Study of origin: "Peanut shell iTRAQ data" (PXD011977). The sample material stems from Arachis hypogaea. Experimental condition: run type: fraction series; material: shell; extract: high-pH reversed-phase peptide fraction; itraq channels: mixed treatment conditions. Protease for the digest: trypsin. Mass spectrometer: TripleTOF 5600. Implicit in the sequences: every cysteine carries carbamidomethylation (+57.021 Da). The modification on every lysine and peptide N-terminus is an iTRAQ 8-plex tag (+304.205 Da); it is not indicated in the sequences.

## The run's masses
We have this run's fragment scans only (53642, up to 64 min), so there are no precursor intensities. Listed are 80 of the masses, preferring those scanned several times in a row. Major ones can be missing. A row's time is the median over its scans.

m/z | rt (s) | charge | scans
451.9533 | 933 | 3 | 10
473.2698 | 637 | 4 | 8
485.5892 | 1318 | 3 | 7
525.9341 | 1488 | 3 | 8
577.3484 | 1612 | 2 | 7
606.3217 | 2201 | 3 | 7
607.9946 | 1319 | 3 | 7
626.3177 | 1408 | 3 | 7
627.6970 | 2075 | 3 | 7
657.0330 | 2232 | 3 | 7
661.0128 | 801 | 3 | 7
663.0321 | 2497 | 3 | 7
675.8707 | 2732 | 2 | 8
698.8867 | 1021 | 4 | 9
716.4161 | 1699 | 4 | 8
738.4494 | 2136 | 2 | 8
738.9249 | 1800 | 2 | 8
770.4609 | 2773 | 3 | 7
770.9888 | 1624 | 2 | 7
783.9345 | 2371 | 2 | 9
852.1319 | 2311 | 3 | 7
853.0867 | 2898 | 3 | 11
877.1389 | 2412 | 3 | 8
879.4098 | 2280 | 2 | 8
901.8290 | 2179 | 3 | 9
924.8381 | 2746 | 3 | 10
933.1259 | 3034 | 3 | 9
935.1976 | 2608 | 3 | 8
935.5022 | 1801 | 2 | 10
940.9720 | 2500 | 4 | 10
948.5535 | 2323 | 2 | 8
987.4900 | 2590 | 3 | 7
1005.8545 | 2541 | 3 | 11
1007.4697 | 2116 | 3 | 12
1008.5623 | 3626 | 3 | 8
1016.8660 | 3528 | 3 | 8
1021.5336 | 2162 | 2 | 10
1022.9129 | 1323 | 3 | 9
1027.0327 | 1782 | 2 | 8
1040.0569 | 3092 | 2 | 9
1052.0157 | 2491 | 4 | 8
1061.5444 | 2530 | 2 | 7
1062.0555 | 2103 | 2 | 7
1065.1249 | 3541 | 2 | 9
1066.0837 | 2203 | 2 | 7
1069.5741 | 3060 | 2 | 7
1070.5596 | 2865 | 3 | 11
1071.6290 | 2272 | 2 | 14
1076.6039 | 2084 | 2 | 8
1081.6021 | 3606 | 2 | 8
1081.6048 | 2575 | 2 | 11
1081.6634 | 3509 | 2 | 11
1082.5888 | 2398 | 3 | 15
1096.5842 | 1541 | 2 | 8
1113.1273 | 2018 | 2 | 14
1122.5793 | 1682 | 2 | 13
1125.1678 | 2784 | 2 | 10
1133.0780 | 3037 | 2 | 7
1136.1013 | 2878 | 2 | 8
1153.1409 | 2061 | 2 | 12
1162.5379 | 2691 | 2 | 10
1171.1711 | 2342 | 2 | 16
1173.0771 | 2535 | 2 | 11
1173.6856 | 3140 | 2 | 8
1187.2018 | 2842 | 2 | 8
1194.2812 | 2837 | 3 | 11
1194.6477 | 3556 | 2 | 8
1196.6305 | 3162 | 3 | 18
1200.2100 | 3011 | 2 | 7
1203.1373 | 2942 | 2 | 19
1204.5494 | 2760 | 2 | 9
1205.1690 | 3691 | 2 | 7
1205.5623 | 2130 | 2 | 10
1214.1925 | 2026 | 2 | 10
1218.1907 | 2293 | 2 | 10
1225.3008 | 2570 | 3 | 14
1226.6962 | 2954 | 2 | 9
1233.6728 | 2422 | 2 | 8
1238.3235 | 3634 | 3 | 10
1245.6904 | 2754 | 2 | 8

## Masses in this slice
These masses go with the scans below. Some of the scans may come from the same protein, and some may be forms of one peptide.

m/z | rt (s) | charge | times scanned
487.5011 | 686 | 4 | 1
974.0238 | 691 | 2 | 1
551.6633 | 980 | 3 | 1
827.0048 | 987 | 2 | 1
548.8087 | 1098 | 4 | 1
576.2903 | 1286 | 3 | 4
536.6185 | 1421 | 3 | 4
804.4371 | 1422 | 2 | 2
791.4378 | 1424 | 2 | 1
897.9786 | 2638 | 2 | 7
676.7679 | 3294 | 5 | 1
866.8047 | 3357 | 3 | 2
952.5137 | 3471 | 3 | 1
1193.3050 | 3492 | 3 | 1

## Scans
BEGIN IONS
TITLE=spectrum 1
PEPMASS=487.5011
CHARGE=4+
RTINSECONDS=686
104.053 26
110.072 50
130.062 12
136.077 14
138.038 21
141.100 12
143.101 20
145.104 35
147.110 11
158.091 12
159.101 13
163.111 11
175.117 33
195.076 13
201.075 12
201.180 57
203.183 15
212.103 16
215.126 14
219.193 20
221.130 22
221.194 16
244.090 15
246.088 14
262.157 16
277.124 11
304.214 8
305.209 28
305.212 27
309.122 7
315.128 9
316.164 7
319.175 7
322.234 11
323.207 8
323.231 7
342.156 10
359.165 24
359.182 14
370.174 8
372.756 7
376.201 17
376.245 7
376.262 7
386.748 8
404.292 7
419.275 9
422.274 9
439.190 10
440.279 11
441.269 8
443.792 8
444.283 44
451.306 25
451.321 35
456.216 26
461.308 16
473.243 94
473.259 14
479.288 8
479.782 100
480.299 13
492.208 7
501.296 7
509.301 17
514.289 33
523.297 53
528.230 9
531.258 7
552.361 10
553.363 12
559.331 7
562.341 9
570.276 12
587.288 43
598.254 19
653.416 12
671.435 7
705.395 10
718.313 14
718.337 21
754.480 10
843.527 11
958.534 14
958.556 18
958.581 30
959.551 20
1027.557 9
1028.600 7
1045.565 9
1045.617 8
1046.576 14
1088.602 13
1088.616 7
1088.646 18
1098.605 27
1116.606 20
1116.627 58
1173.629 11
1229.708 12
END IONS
Peak identities:
* 175.117 = y1
* 473.243 = y4
* 587.288 = y5
* 718.337 = y6
* 461.308 = b1
* 671.435 = b3
* 386.748 = b4++
* 843.527 = b5
* 422.274 = b5++
* 958.556 = b6
* 479.782 = b6++
* 523.297 = b7++
* 1116.627 = b8
* 1229.708 = b9
* 158.091 = y1-NH3
* 359.165 = y3-NH3
* 456.216 = y4-NH3
* 754.480 = b4-H2O
* 514.289 = b7-H2O++
* 1098.605 = b8-H2O
* 104.053 = immonium M
* 305.209 = cleaved tag
* 959.551 = b6 13C
Putative peptide: RPITADSALMNPNSR
Assignment confidence: 99%
From: Clathrin heavy chain (Ahy_A07g031850, A0A445C5B9)

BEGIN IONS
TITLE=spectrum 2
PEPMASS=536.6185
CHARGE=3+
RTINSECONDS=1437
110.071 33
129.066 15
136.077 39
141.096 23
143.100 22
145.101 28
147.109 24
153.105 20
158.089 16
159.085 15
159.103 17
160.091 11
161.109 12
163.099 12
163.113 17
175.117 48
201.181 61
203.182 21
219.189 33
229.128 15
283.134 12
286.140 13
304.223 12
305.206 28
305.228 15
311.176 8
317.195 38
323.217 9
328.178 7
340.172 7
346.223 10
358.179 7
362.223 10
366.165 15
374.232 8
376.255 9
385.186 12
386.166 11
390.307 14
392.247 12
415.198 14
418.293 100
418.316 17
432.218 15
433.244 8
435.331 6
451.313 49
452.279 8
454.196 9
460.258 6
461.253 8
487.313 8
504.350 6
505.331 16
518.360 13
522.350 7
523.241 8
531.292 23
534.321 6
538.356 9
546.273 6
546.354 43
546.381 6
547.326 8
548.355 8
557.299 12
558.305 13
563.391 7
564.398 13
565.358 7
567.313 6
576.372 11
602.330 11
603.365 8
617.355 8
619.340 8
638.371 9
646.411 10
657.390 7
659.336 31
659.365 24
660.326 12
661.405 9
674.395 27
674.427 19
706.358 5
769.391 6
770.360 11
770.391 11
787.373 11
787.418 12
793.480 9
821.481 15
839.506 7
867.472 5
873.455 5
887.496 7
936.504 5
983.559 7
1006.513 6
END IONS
Peak identities:
* 175.117 = y1
* 317.195 = y3
* 159.103 = y3++
* 432.218 = y4
* 531.292 = y5
* 602.330 = y6
* 659.336 = y7
* 787.418 = y8
* 418.293 = b1
* 546.354 = b2
* 674.427 = b3
* 821.481 = b4
* 158.089 = y1-NH3
* 229.128 = y2-NH3
* 415.198 = y4-NH3
* 769.391 = y8-H2O
* 770.391 = y8-NH3
* 657.390 = b3-NH3
* 390.307 = a1
* 518.360 = a2
* 646.411 = a3
* 286.140 = internal AVD
Putative peptide: LQQFQGAVDAAR
Assignment confidence: 99%
From: Clathrin heavy chain (Ahy_A07g031850, A0A445C5B9)

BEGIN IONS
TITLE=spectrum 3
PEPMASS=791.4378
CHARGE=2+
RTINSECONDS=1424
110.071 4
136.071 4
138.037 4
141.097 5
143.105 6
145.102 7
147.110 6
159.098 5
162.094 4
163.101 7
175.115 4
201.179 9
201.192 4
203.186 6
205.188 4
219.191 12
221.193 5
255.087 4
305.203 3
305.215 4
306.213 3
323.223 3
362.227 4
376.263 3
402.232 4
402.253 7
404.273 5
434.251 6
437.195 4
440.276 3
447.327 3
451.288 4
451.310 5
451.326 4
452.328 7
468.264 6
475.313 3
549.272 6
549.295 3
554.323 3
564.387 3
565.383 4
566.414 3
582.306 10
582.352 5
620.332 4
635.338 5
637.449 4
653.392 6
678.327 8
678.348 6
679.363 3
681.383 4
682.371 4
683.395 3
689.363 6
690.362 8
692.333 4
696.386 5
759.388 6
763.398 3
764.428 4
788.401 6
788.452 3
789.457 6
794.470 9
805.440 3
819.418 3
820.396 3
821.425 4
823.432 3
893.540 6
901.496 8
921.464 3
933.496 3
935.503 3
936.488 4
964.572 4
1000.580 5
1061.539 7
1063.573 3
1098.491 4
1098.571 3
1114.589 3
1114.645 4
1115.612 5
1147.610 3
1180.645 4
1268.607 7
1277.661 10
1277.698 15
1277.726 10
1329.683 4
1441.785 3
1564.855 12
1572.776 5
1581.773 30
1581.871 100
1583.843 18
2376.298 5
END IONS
Peak identities:
* 402.253 = y4
* 689.363 = y7
* 901.496 = y9
* 1000.580 = y10
* 681.383 = b3
* 794.470 = b4
* 893.540 = b5
* 964.572 = b6
* 1180.645 = b8
* 549.295 = y11-NH3++
* 440.276 = a1
* 554.323 = a2
* 653.392 = a3
Putative peptide: YNVLVATDVAGR
Assignment confidence: 90%
From: DEAD-box ATP-dependent RNA helicase 21 (Ahy_B01g056206, A0A445AYA8)

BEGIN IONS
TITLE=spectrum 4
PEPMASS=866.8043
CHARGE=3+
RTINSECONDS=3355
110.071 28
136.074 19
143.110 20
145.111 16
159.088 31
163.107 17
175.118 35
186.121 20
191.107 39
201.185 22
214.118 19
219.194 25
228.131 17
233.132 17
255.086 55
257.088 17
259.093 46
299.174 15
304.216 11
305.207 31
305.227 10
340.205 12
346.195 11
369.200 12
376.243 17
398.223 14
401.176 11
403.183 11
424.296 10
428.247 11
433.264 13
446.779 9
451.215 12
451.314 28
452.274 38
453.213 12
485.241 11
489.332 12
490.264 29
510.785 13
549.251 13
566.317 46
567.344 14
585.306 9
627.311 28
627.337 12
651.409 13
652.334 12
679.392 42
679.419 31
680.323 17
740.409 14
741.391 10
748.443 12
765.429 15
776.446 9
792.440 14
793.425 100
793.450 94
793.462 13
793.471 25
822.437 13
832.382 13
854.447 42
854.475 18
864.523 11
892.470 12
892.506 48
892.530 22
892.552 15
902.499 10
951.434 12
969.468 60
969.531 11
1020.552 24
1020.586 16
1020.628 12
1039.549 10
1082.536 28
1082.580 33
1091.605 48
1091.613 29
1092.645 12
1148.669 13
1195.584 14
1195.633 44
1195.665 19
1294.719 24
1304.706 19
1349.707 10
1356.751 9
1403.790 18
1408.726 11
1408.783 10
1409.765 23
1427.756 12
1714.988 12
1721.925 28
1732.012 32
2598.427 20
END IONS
Peak identities:
* 175.118 = y1
* 490.264 = y4
* 627.311 = y5
* 740.409 = y6
* 854.447 = y7
* 969.468 = y8
* 485.241 = y8++
* 1082.580 = y9
* 1195.633 = y10
* 1294.719 = y11
* 1408.726 = y12
* 452.274 = b1
* 566.317 = b2
* 679.419 = b3
* 793.450 = b4
* 892.530 = b5
* 1020.586 = b6
* 1091.613 = b7
* 1304.706 = b9
* 1403.790 = b10
* 651.409 = a3
* 864.523 = a5
* 2598.427 = p
* 110.071 = immonium H
Putative peptide: FNLNVQAVNVLLDNIHSIDR
Assignment confidence: 99%
From: a variant or close relative of Clathrin heavy chain (Ahy_A07g031850, A0A445C5B9)

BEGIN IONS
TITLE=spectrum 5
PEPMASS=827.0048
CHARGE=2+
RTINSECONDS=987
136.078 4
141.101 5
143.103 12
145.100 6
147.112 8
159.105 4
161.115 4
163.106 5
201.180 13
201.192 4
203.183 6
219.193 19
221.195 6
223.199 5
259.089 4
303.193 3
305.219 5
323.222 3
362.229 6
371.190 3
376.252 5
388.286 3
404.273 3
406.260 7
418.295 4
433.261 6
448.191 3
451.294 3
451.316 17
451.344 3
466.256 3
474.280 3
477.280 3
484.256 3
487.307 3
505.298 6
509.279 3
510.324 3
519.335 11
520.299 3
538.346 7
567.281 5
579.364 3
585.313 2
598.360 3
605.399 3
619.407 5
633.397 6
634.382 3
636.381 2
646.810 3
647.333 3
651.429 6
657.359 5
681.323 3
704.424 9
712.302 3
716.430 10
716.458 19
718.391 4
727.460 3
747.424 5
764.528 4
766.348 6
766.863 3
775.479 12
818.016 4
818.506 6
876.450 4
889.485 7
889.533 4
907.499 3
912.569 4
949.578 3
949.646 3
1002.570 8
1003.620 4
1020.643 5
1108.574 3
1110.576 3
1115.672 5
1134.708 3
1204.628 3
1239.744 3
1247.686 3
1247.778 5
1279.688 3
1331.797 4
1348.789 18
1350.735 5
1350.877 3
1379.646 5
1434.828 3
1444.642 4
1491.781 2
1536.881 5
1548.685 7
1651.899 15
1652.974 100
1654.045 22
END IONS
Peak identities:
* 451.316 = y1
* 538.346 = y2
* 651.429 = y3
* 764.528 = y4
* 1020.643 = y7
* 1247.778 = y9
* 406.260 = b1
* 519.335 = b2
* 633.397 = b3
* 704.424 = b4
* 1002.570 = b7
* 1115.672 = b8
* 1003.620 = y7-NH3
* 605.399 = a3
* 818.016 = p-H2O++
* 818.506 = p-NH3++
Putative peptide: TLNAGQIISK
Assignment confidence: 99%
From: Clathrin heavy chain (Ahy_A07g031850, A0A445C5B9)

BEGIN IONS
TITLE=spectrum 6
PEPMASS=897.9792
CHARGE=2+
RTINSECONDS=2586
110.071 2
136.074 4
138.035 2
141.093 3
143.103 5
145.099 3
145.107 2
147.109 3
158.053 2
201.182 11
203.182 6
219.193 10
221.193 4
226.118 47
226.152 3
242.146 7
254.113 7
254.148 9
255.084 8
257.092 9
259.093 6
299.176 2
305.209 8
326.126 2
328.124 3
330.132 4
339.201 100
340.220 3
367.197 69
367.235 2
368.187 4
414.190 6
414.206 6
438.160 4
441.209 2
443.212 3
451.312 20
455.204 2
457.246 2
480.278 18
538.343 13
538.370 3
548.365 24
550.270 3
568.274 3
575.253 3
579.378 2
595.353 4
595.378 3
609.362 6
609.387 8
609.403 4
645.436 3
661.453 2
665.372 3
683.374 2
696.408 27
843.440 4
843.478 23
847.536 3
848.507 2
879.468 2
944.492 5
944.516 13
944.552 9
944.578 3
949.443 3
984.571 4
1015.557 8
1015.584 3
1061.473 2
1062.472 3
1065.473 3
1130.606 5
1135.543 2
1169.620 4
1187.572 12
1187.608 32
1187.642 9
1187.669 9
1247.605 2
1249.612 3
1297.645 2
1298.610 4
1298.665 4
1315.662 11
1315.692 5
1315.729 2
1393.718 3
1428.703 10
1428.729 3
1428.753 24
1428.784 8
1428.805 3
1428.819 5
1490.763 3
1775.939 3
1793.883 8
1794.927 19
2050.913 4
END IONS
Peak identities: nothing assigned
Putative peptide: no confident match

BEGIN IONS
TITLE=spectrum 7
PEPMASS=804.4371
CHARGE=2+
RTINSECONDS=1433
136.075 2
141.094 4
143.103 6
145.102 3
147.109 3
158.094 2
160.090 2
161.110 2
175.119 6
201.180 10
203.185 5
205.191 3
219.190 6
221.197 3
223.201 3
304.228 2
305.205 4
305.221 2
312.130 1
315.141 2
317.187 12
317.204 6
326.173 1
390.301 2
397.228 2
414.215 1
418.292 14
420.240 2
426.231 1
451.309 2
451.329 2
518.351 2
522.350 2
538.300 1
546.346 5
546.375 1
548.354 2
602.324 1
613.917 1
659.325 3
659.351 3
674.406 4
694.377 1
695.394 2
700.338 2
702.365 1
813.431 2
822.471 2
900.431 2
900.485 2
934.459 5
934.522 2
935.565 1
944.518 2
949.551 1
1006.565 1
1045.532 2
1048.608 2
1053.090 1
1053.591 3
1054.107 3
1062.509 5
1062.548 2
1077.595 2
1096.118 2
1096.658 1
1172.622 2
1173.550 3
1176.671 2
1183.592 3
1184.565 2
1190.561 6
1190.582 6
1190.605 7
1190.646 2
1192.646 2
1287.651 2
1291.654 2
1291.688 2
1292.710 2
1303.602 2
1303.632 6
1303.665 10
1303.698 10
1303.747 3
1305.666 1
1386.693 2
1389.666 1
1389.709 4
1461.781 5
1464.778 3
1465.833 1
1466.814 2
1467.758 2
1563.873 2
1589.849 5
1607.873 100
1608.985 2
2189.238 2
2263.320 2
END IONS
The same neutral mass as scan 2, in a different charge state and at about the same time. Recurring here: that scan's b1, b2, y1, y6 and y7.
Peak identities:
* 175.119 = y1
* 602.324 = y6
* 659.351 = y7
* 934.459 = y9
* 1062.548 = y10
* 1190.582 = y11
* 418.292 = b1
* 546.346 = b2
* 674.406 = b3
* 949.551 = b5
* 1006.565 = b6
* 1077.595 = b7
* 1176.671 = b8
* 1291.688 = b9
* 158.094 = y1-NH3
* 414.215 = y4-H2O
* 1173.550 = y11-NH3
* 390.301 = a1
* 518.351 = a2
* 1607.873 = p
Putative peptide: LQQFQGAVDAAR
Assignment confidence: 99%
From: Clathrin heavy chain (Ahy_A07g031850, A0A445C5B9)

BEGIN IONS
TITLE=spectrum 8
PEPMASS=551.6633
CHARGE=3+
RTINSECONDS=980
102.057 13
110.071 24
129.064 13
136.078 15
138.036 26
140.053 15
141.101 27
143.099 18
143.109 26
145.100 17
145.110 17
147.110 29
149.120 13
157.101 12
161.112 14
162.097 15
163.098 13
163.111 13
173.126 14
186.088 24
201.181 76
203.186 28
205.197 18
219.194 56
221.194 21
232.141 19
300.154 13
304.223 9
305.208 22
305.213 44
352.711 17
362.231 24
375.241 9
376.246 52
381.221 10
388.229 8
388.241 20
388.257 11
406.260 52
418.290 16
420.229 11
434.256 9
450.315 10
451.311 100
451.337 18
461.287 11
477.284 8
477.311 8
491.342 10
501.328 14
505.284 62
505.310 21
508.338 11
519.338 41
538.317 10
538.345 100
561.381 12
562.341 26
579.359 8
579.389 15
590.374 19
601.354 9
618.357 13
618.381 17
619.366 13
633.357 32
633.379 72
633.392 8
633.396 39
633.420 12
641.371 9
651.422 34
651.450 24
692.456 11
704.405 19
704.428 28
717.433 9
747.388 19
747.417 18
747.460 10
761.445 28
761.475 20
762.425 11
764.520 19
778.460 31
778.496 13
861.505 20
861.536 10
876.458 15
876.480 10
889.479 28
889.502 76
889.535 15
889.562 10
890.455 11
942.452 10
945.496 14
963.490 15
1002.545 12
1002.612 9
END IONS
Same neutral mass as scan 5, in a different charge state and at about the same time. Shared peaks include scan 5's b1, b2, b3, b4, y1, y2, y3 and y4.
Peak identities:
* 451.311 = y1
* 538.345 = y2
* 651.422 = y3
* 764.520 = y4
* 406.260 = b1
* 519.338 = b2
* 633.392 = b3
* 704.428 = b4
* 761.445 = b5
* 889.502 = b6
* 633.420 = y3-H2O
* 1002.612 = y7-H2O
* 501.328 = b2-H2O
* 491.342 = a2
* 861.505 = a6
* 305.213 = cleaved tag
Putative peptide: TLNAGQIISK
Assignment confidence: 99%
From: Clathrin heavy chain (Ahy_A07g031850, A0A445C5B9)
Probable co-eluting peptide: AELEESLQK, 3+, precursor 552.31. Ions: y3 692.456, b4 747.417, b5 876.458, b6 963.490

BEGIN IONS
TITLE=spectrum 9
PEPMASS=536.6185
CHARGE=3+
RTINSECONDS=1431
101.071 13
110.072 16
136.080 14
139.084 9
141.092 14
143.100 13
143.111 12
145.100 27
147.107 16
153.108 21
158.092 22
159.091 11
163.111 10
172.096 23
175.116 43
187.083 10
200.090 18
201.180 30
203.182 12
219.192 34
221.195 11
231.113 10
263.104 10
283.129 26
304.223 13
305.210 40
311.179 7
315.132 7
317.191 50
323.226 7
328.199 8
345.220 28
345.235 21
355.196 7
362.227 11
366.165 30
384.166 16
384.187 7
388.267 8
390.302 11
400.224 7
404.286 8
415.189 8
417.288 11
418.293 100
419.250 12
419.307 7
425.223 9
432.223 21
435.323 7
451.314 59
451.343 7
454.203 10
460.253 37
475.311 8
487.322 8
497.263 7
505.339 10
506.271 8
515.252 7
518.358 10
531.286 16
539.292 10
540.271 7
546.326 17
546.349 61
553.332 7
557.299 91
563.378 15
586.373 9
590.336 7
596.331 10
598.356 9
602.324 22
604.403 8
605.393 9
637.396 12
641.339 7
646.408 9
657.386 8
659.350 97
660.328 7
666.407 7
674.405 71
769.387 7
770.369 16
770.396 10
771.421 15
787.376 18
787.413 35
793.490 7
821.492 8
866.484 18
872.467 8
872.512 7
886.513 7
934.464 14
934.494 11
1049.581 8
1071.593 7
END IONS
Same precursor as scan 2 and at about the same time. Recurring here: scan 2's b4, y1, y3, y4, y5, y6, y7 and y8.
Peak identities:
* 175.116 = y1
* 317.191 = y3
* 432.223 = y4
* 531.286 = y5
* 602.324 = y6
* 659.350 = y7
* 787.413 = y8
* 934.464 = y9
* 418.293 = b1
* 546.349 = b2
* 674.405 = b3
* 821.492 = b4
* 158.092 = y1-NH3
* 415.189 = y4-NH3
* 641.339 = y7-H2O
* 769.387 = y8-H2O
* 770.369 = y8-NH3
* 657.386 = b3-NH3
* 390.302 = a1
* 518.358 = a2
* 646.408 = a3
* 101.071 = immonium Q
* 305.210 = cleaved tag
Putative peptide: LQQFQGAVDAAR
Assignment confidence: 99%
From: Clathrin heavy chain (Ahy_A07g031850, A0A445C5B9)

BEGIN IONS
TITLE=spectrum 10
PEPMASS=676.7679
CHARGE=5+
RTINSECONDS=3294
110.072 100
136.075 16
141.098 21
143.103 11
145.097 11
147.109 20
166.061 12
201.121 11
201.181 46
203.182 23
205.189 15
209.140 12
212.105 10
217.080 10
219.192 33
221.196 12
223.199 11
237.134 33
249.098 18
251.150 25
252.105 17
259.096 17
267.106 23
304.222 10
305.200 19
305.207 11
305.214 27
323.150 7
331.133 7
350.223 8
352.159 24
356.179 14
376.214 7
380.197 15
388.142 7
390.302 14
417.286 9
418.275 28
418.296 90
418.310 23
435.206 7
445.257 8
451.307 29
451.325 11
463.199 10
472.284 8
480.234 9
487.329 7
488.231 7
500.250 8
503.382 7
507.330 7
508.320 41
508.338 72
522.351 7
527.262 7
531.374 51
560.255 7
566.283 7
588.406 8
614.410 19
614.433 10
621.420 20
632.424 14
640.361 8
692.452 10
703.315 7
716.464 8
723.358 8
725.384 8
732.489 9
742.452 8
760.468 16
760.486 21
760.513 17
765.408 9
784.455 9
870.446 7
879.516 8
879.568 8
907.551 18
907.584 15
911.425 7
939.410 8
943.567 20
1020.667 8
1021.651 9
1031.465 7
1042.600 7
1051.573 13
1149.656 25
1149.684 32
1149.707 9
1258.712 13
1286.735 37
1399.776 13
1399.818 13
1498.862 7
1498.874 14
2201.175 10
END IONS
Peak identities:
* 451.325 = y1
* 508.338 = y2
* 621.420 = y3
* 692.452 = y4
* 943.567 = y6
* 472.284 = y6++
* 418.296 = b1
* 531.374 = b2
* 632.424 = b3
* 760.486 = b4
* 907.551 = b5
* 1149.684 = b7
* 1286.735 = b8
* 1399.818 = b9
* 1498.874 = b10
* 1051.573 = b16++
* 2201.175 = b17
* 614.410 = b3-H2O
* 784.455 = b11-H2O++
* 390.302 = a1
* 503.382 = a2
* 732.489 = a4
* 352.159 = internal DVH
* 388.142 = internal GSQD
* 488.231 = internal HVHN
* 527.262 = internal FLEH
* 110.072 = immonium H
* 305.214 = cleaved tag
Putative peptide: LLTQFLEHLVSEGSQDVHVHNALGK
Assignment confidence: 99%
From: Clathrin heavy chain (Ahy_A07g031850, A0A445C5B9)

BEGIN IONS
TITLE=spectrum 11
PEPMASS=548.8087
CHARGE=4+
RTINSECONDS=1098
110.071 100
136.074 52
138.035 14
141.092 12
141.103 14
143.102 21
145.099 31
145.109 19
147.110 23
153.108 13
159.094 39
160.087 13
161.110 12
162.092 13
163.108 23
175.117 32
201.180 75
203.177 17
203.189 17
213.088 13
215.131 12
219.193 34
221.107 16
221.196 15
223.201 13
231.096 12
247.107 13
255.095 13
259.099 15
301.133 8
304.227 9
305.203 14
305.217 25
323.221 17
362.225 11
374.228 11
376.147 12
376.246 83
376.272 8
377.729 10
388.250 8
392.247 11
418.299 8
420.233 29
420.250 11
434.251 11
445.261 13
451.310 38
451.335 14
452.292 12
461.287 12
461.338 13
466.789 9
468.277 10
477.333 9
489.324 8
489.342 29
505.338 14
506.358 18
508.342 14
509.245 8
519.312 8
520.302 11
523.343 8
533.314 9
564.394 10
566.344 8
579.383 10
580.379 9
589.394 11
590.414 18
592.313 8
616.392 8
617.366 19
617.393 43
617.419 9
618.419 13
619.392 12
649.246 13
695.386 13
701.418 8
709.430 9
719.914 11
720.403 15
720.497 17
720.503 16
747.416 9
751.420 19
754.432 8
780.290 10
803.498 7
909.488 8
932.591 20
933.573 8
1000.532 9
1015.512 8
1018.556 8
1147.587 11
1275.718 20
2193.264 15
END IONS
Peak identities:
* 175.117 = y1
* 720.503 = y3
* 932.591 = y5
* 466.789 = y5++
* 523.343 = y6++
* 392.247 = y7+++
* 719.914 = y9++
* 376.246 = b1
* 489.342 = b2
* 617.393 = b3
* 377.729 = b4++
* 1018.556 = b6
* 1147.587 = b7
* 1000.532 = b6-H2O
* 461.338 = a2
* 589.394 = a3
* 110.071 = immonium H
* 136.074 = immonium Y
Putative peptide: ALQHYTELPDIKR
Assignment confidence: 99%
From: Clathrin heavy chain (Ahy_A07g031850, A0A445C5B9)

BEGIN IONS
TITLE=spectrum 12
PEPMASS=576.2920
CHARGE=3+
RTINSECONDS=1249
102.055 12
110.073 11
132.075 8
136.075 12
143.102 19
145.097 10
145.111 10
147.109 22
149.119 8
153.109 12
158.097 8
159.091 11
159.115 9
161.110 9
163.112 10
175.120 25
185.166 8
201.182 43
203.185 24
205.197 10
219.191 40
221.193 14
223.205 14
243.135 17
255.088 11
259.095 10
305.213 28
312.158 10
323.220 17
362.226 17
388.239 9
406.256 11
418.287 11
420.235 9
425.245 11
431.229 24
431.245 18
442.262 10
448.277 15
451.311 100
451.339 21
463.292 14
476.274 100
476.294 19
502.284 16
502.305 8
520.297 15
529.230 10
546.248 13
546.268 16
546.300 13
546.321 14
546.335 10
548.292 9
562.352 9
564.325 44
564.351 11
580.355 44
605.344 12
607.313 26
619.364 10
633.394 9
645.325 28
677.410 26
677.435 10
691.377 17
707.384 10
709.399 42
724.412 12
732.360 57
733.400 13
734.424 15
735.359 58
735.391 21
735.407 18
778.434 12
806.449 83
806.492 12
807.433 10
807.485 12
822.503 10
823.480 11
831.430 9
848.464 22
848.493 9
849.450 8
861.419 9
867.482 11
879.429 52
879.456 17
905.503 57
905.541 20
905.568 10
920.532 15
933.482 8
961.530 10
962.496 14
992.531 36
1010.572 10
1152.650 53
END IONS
Peak identities:
* 175.120 = y1
* 431.229 = y3
* 546.268 = y4
* 645.325 = y5
* 732.360 = y6
* 879.429 = y7
* 992.531 = y8
* 476.274 = b2
* 607.313 = b3
* 848.464 = b5
* 529.230 = y4-NH3
* 861.419 = y7-H2O
* 831.430 = b5-NH3
* 448.277 = a2
* 305.213 = cleaved tag
Putative peptide: GNMQLFSVDQQR
Assignment confidence: 99%
From: a variant or close relative of Clathrin heavy chain (Ahy_A07g031850, A0A445C5B9)
Probable co-eluting peptide: TGTLEVIEEK, 3+, precursor 576.32. Ions: b3 564.325, y2 580.355, b4 677.410, y3 709.399, b5 806.449

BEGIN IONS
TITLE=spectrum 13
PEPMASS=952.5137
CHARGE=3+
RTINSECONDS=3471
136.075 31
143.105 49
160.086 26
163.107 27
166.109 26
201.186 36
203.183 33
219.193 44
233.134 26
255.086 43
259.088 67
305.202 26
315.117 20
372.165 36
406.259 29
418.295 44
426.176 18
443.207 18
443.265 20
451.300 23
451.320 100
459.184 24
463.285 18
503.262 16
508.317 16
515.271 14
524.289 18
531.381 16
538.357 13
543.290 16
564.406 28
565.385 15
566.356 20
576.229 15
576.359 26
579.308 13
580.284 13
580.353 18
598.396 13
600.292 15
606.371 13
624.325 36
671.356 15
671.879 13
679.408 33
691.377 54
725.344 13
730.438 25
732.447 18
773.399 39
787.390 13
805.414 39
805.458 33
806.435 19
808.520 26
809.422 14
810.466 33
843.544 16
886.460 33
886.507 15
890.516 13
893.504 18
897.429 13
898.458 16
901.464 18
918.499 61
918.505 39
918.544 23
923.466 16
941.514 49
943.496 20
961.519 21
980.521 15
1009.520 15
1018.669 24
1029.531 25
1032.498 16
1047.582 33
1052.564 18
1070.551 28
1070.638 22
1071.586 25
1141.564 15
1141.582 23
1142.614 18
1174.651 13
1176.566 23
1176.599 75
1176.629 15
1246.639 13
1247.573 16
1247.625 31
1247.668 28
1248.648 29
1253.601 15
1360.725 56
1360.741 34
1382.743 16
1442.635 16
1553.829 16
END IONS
Peak identities:
* 451.320 = y1
* 564.406 = y2
* 810.466 = y4
* 941.514 = y5
* 1070.551 = y6
* 1141.582 = y7
* 1382.743 = y9
* 406.259 = b1
* 463.285 = b2
* 576.359 = b3
* 918.505 = b6
* 1047.582 = b7
* 1176.599 = b8
* 1247.625 = b9
* 1360.725 = b10
Putative peptide: TGLDNLEEALLLQAEMMDLK
Assignment confidence: 99%
From: Translation initiation factor IF-2, mitochondrial (Ahy_A06g027250, A0A445CN40)

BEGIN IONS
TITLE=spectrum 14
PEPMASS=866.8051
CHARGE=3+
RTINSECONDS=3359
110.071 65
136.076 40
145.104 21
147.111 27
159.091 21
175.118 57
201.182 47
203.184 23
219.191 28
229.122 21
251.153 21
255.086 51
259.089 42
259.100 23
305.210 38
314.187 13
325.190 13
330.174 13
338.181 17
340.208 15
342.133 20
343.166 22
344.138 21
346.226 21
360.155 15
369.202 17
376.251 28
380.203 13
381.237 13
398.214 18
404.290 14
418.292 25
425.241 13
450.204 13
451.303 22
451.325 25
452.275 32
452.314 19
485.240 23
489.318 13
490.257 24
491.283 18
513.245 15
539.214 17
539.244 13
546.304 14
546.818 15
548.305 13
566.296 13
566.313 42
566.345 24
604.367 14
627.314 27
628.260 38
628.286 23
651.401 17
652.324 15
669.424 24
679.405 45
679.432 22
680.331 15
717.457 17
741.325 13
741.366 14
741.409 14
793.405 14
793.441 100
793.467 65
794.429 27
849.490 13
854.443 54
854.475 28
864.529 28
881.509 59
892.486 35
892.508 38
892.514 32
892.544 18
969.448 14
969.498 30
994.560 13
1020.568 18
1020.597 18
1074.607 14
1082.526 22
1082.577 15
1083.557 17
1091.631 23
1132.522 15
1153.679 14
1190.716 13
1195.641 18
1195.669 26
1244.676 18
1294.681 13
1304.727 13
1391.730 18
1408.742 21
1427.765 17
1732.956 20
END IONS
The same precursor as scan 4 and at about the same time. Shared peaks include that scan's y1, y4, y5, y7, y8++, y9, y10 and y12.
Peak identities:
* 175.118 = y1
* 490.257 = y4
* 627.314 = y5
* 854.443 = y7
* 485.240 = y8++
* 1082.577 = y9
* 1195.641 = y10
* 1294.681 = y11
* 1408.742 = y12
* 452.275 = b1
* 566.313 = b2
* 679.405 = b3
* 793.441 = b4
* 892.514 = b5
* 1020.568 = b6
* 1091.631 = b7
* 1304.727 = b9
* 1391.730 = y12-NH3
* 548.305 = b2-H2O
* 1074.607 = b7-NH3
* 651.401 = a3
* 338.181 = internal IHS
* 110.071 = immonium H
* 305.210 = cleaved tag
Putative peptide: FNLNVQAVNVLLDNIHSIDR
Assignment confidence: 99%
From: a variant or close relative of Clathrin heavy chain (Ahy_A07g031850, A0A445C5B9)

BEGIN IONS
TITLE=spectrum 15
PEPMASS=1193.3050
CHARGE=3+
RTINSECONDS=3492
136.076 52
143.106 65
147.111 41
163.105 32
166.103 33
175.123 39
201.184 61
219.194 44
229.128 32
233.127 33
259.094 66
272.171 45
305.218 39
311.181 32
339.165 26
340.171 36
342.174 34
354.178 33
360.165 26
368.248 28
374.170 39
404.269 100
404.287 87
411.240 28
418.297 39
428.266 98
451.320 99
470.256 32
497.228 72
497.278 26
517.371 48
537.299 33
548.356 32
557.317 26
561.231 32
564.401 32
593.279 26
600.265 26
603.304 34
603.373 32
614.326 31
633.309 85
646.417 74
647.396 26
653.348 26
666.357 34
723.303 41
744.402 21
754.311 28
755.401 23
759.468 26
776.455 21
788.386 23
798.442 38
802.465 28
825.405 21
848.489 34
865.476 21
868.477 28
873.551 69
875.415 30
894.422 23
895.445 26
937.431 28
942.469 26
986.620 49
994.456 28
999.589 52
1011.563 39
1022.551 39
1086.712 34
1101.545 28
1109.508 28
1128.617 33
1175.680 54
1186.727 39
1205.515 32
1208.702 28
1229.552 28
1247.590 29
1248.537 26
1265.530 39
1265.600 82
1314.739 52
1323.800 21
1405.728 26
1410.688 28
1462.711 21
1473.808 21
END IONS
Peak identities:
* 175.123 = y1
* 272.171 = y2
* 428.266 = y3
* 1265.600 = y10
* 633.309 = y10++
* 404.287 = b1
* 517.371 = b2
* 646.417 = b3
* 873.551 = b5
* 986.620 = b6
* 1186.727 = b8
* 411.240 = y3-NH3
* 825.405 = y6-H2O
* 1247.590 = y10-H2O
* 1248.537 = y10-NH3
* 136.076 = immonium Y
* 305.218 = cleaved tag
Putative peptide: VLEINLVTFPNVADAILAN(deam)GMFSHYDRPR
Assignment confidence: 85%
Could also be: another sequence or form (15%)
From: Clathrin heavy chain (Ahy_A07g031850, A0A445C5B9)

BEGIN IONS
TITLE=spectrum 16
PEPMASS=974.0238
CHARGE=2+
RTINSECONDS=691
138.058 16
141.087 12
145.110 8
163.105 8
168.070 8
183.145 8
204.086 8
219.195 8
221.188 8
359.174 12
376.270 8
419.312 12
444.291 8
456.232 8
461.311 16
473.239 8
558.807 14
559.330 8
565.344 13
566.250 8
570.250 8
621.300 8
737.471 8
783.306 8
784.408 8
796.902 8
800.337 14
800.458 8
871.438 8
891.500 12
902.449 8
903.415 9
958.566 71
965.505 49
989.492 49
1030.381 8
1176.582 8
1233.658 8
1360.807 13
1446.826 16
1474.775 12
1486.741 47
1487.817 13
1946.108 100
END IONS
Same neutral mass as scan 1, at another charge and at about the same time. Recurring here: that scan's b1, b6 and y4.
Peak identities:
* 473.239 = y4
* 902.449 = y8
* 989.492 = y9
* 1486.741 = y14
* 461.311 = b1
* 958.566 = b6
* 1474.775 = b11
* 359.174 = y3-NH3
* 965.505 = p-NH3++
Putative peptide: RPITADSALMNPNSR
Assignment confidence: 90%
From: Clathrin heavy chain (Ahy_A07g031850, A0A445C5B9)

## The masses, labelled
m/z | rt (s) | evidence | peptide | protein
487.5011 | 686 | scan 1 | RPITADSALMNPNSR | Clathrin heavy chain (A0A445C5B9)
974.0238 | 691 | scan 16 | RPITADSALMNPNSR | Clathrin heavy chain (A0A445C5B9)
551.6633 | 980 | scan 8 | TLNAGQIISK | Clathrin heavy chain (A0A445C5B9)
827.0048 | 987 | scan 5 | TLNAGQIISK | Clathrin heavy chain (A0A445C5B9)
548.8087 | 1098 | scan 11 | ALQHYTELPDIKR | Clathrin heavy chain (A0A445C5B9)
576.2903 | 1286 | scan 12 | GNMQLFSVDQQR | a variant or close relative of Clathrin heavy chain (A0A445C5B9)
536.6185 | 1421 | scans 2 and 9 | LQQFQGAVDAAR | Clathrin heavy chain (A0A445C5B9)
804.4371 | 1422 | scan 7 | LQQFQGAVDAAR | Clathrin heavy chain (A0A445C5B9)
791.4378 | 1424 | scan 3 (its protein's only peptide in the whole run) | YNVLVATDVAGR | DEAD-box ATP-dependent RNA helicase 21 (A0A445AYA8) (rests on one peptide)
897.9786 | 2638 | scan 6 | no label | -
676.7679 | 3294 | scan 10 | LLTQFLEHLVSEGSQDVHVHNALGK | Clathrin heavy chain (A0A445C5B9)
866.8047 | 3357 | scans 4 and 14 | FNLNVQAVNVLLDNIHSIDR | a variant or close relative of Clathrin heavy chain (A0A445C5B9)
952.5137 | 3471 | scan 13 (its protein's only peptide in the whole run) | TGLDNLEEALLLQAEMMDLK | Translation initiation factor IF-2, mitochondrial (A0A445CN40) (rests on one peptide)
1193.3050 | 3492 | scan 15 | VLEINLVTFPNVADAILAN(deam)GMFSHYDRPR | Clathrin heavy chain (A0A445C5B9)

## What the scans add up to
- Scans 1, 2, 4, 5, 7, 8, 9, 10, 11, 12, 14, 15 and 16: 8 peptides of Clathrin heavy chain (Ahy_A07g031850, A0A445C5B9) or of its close relatives.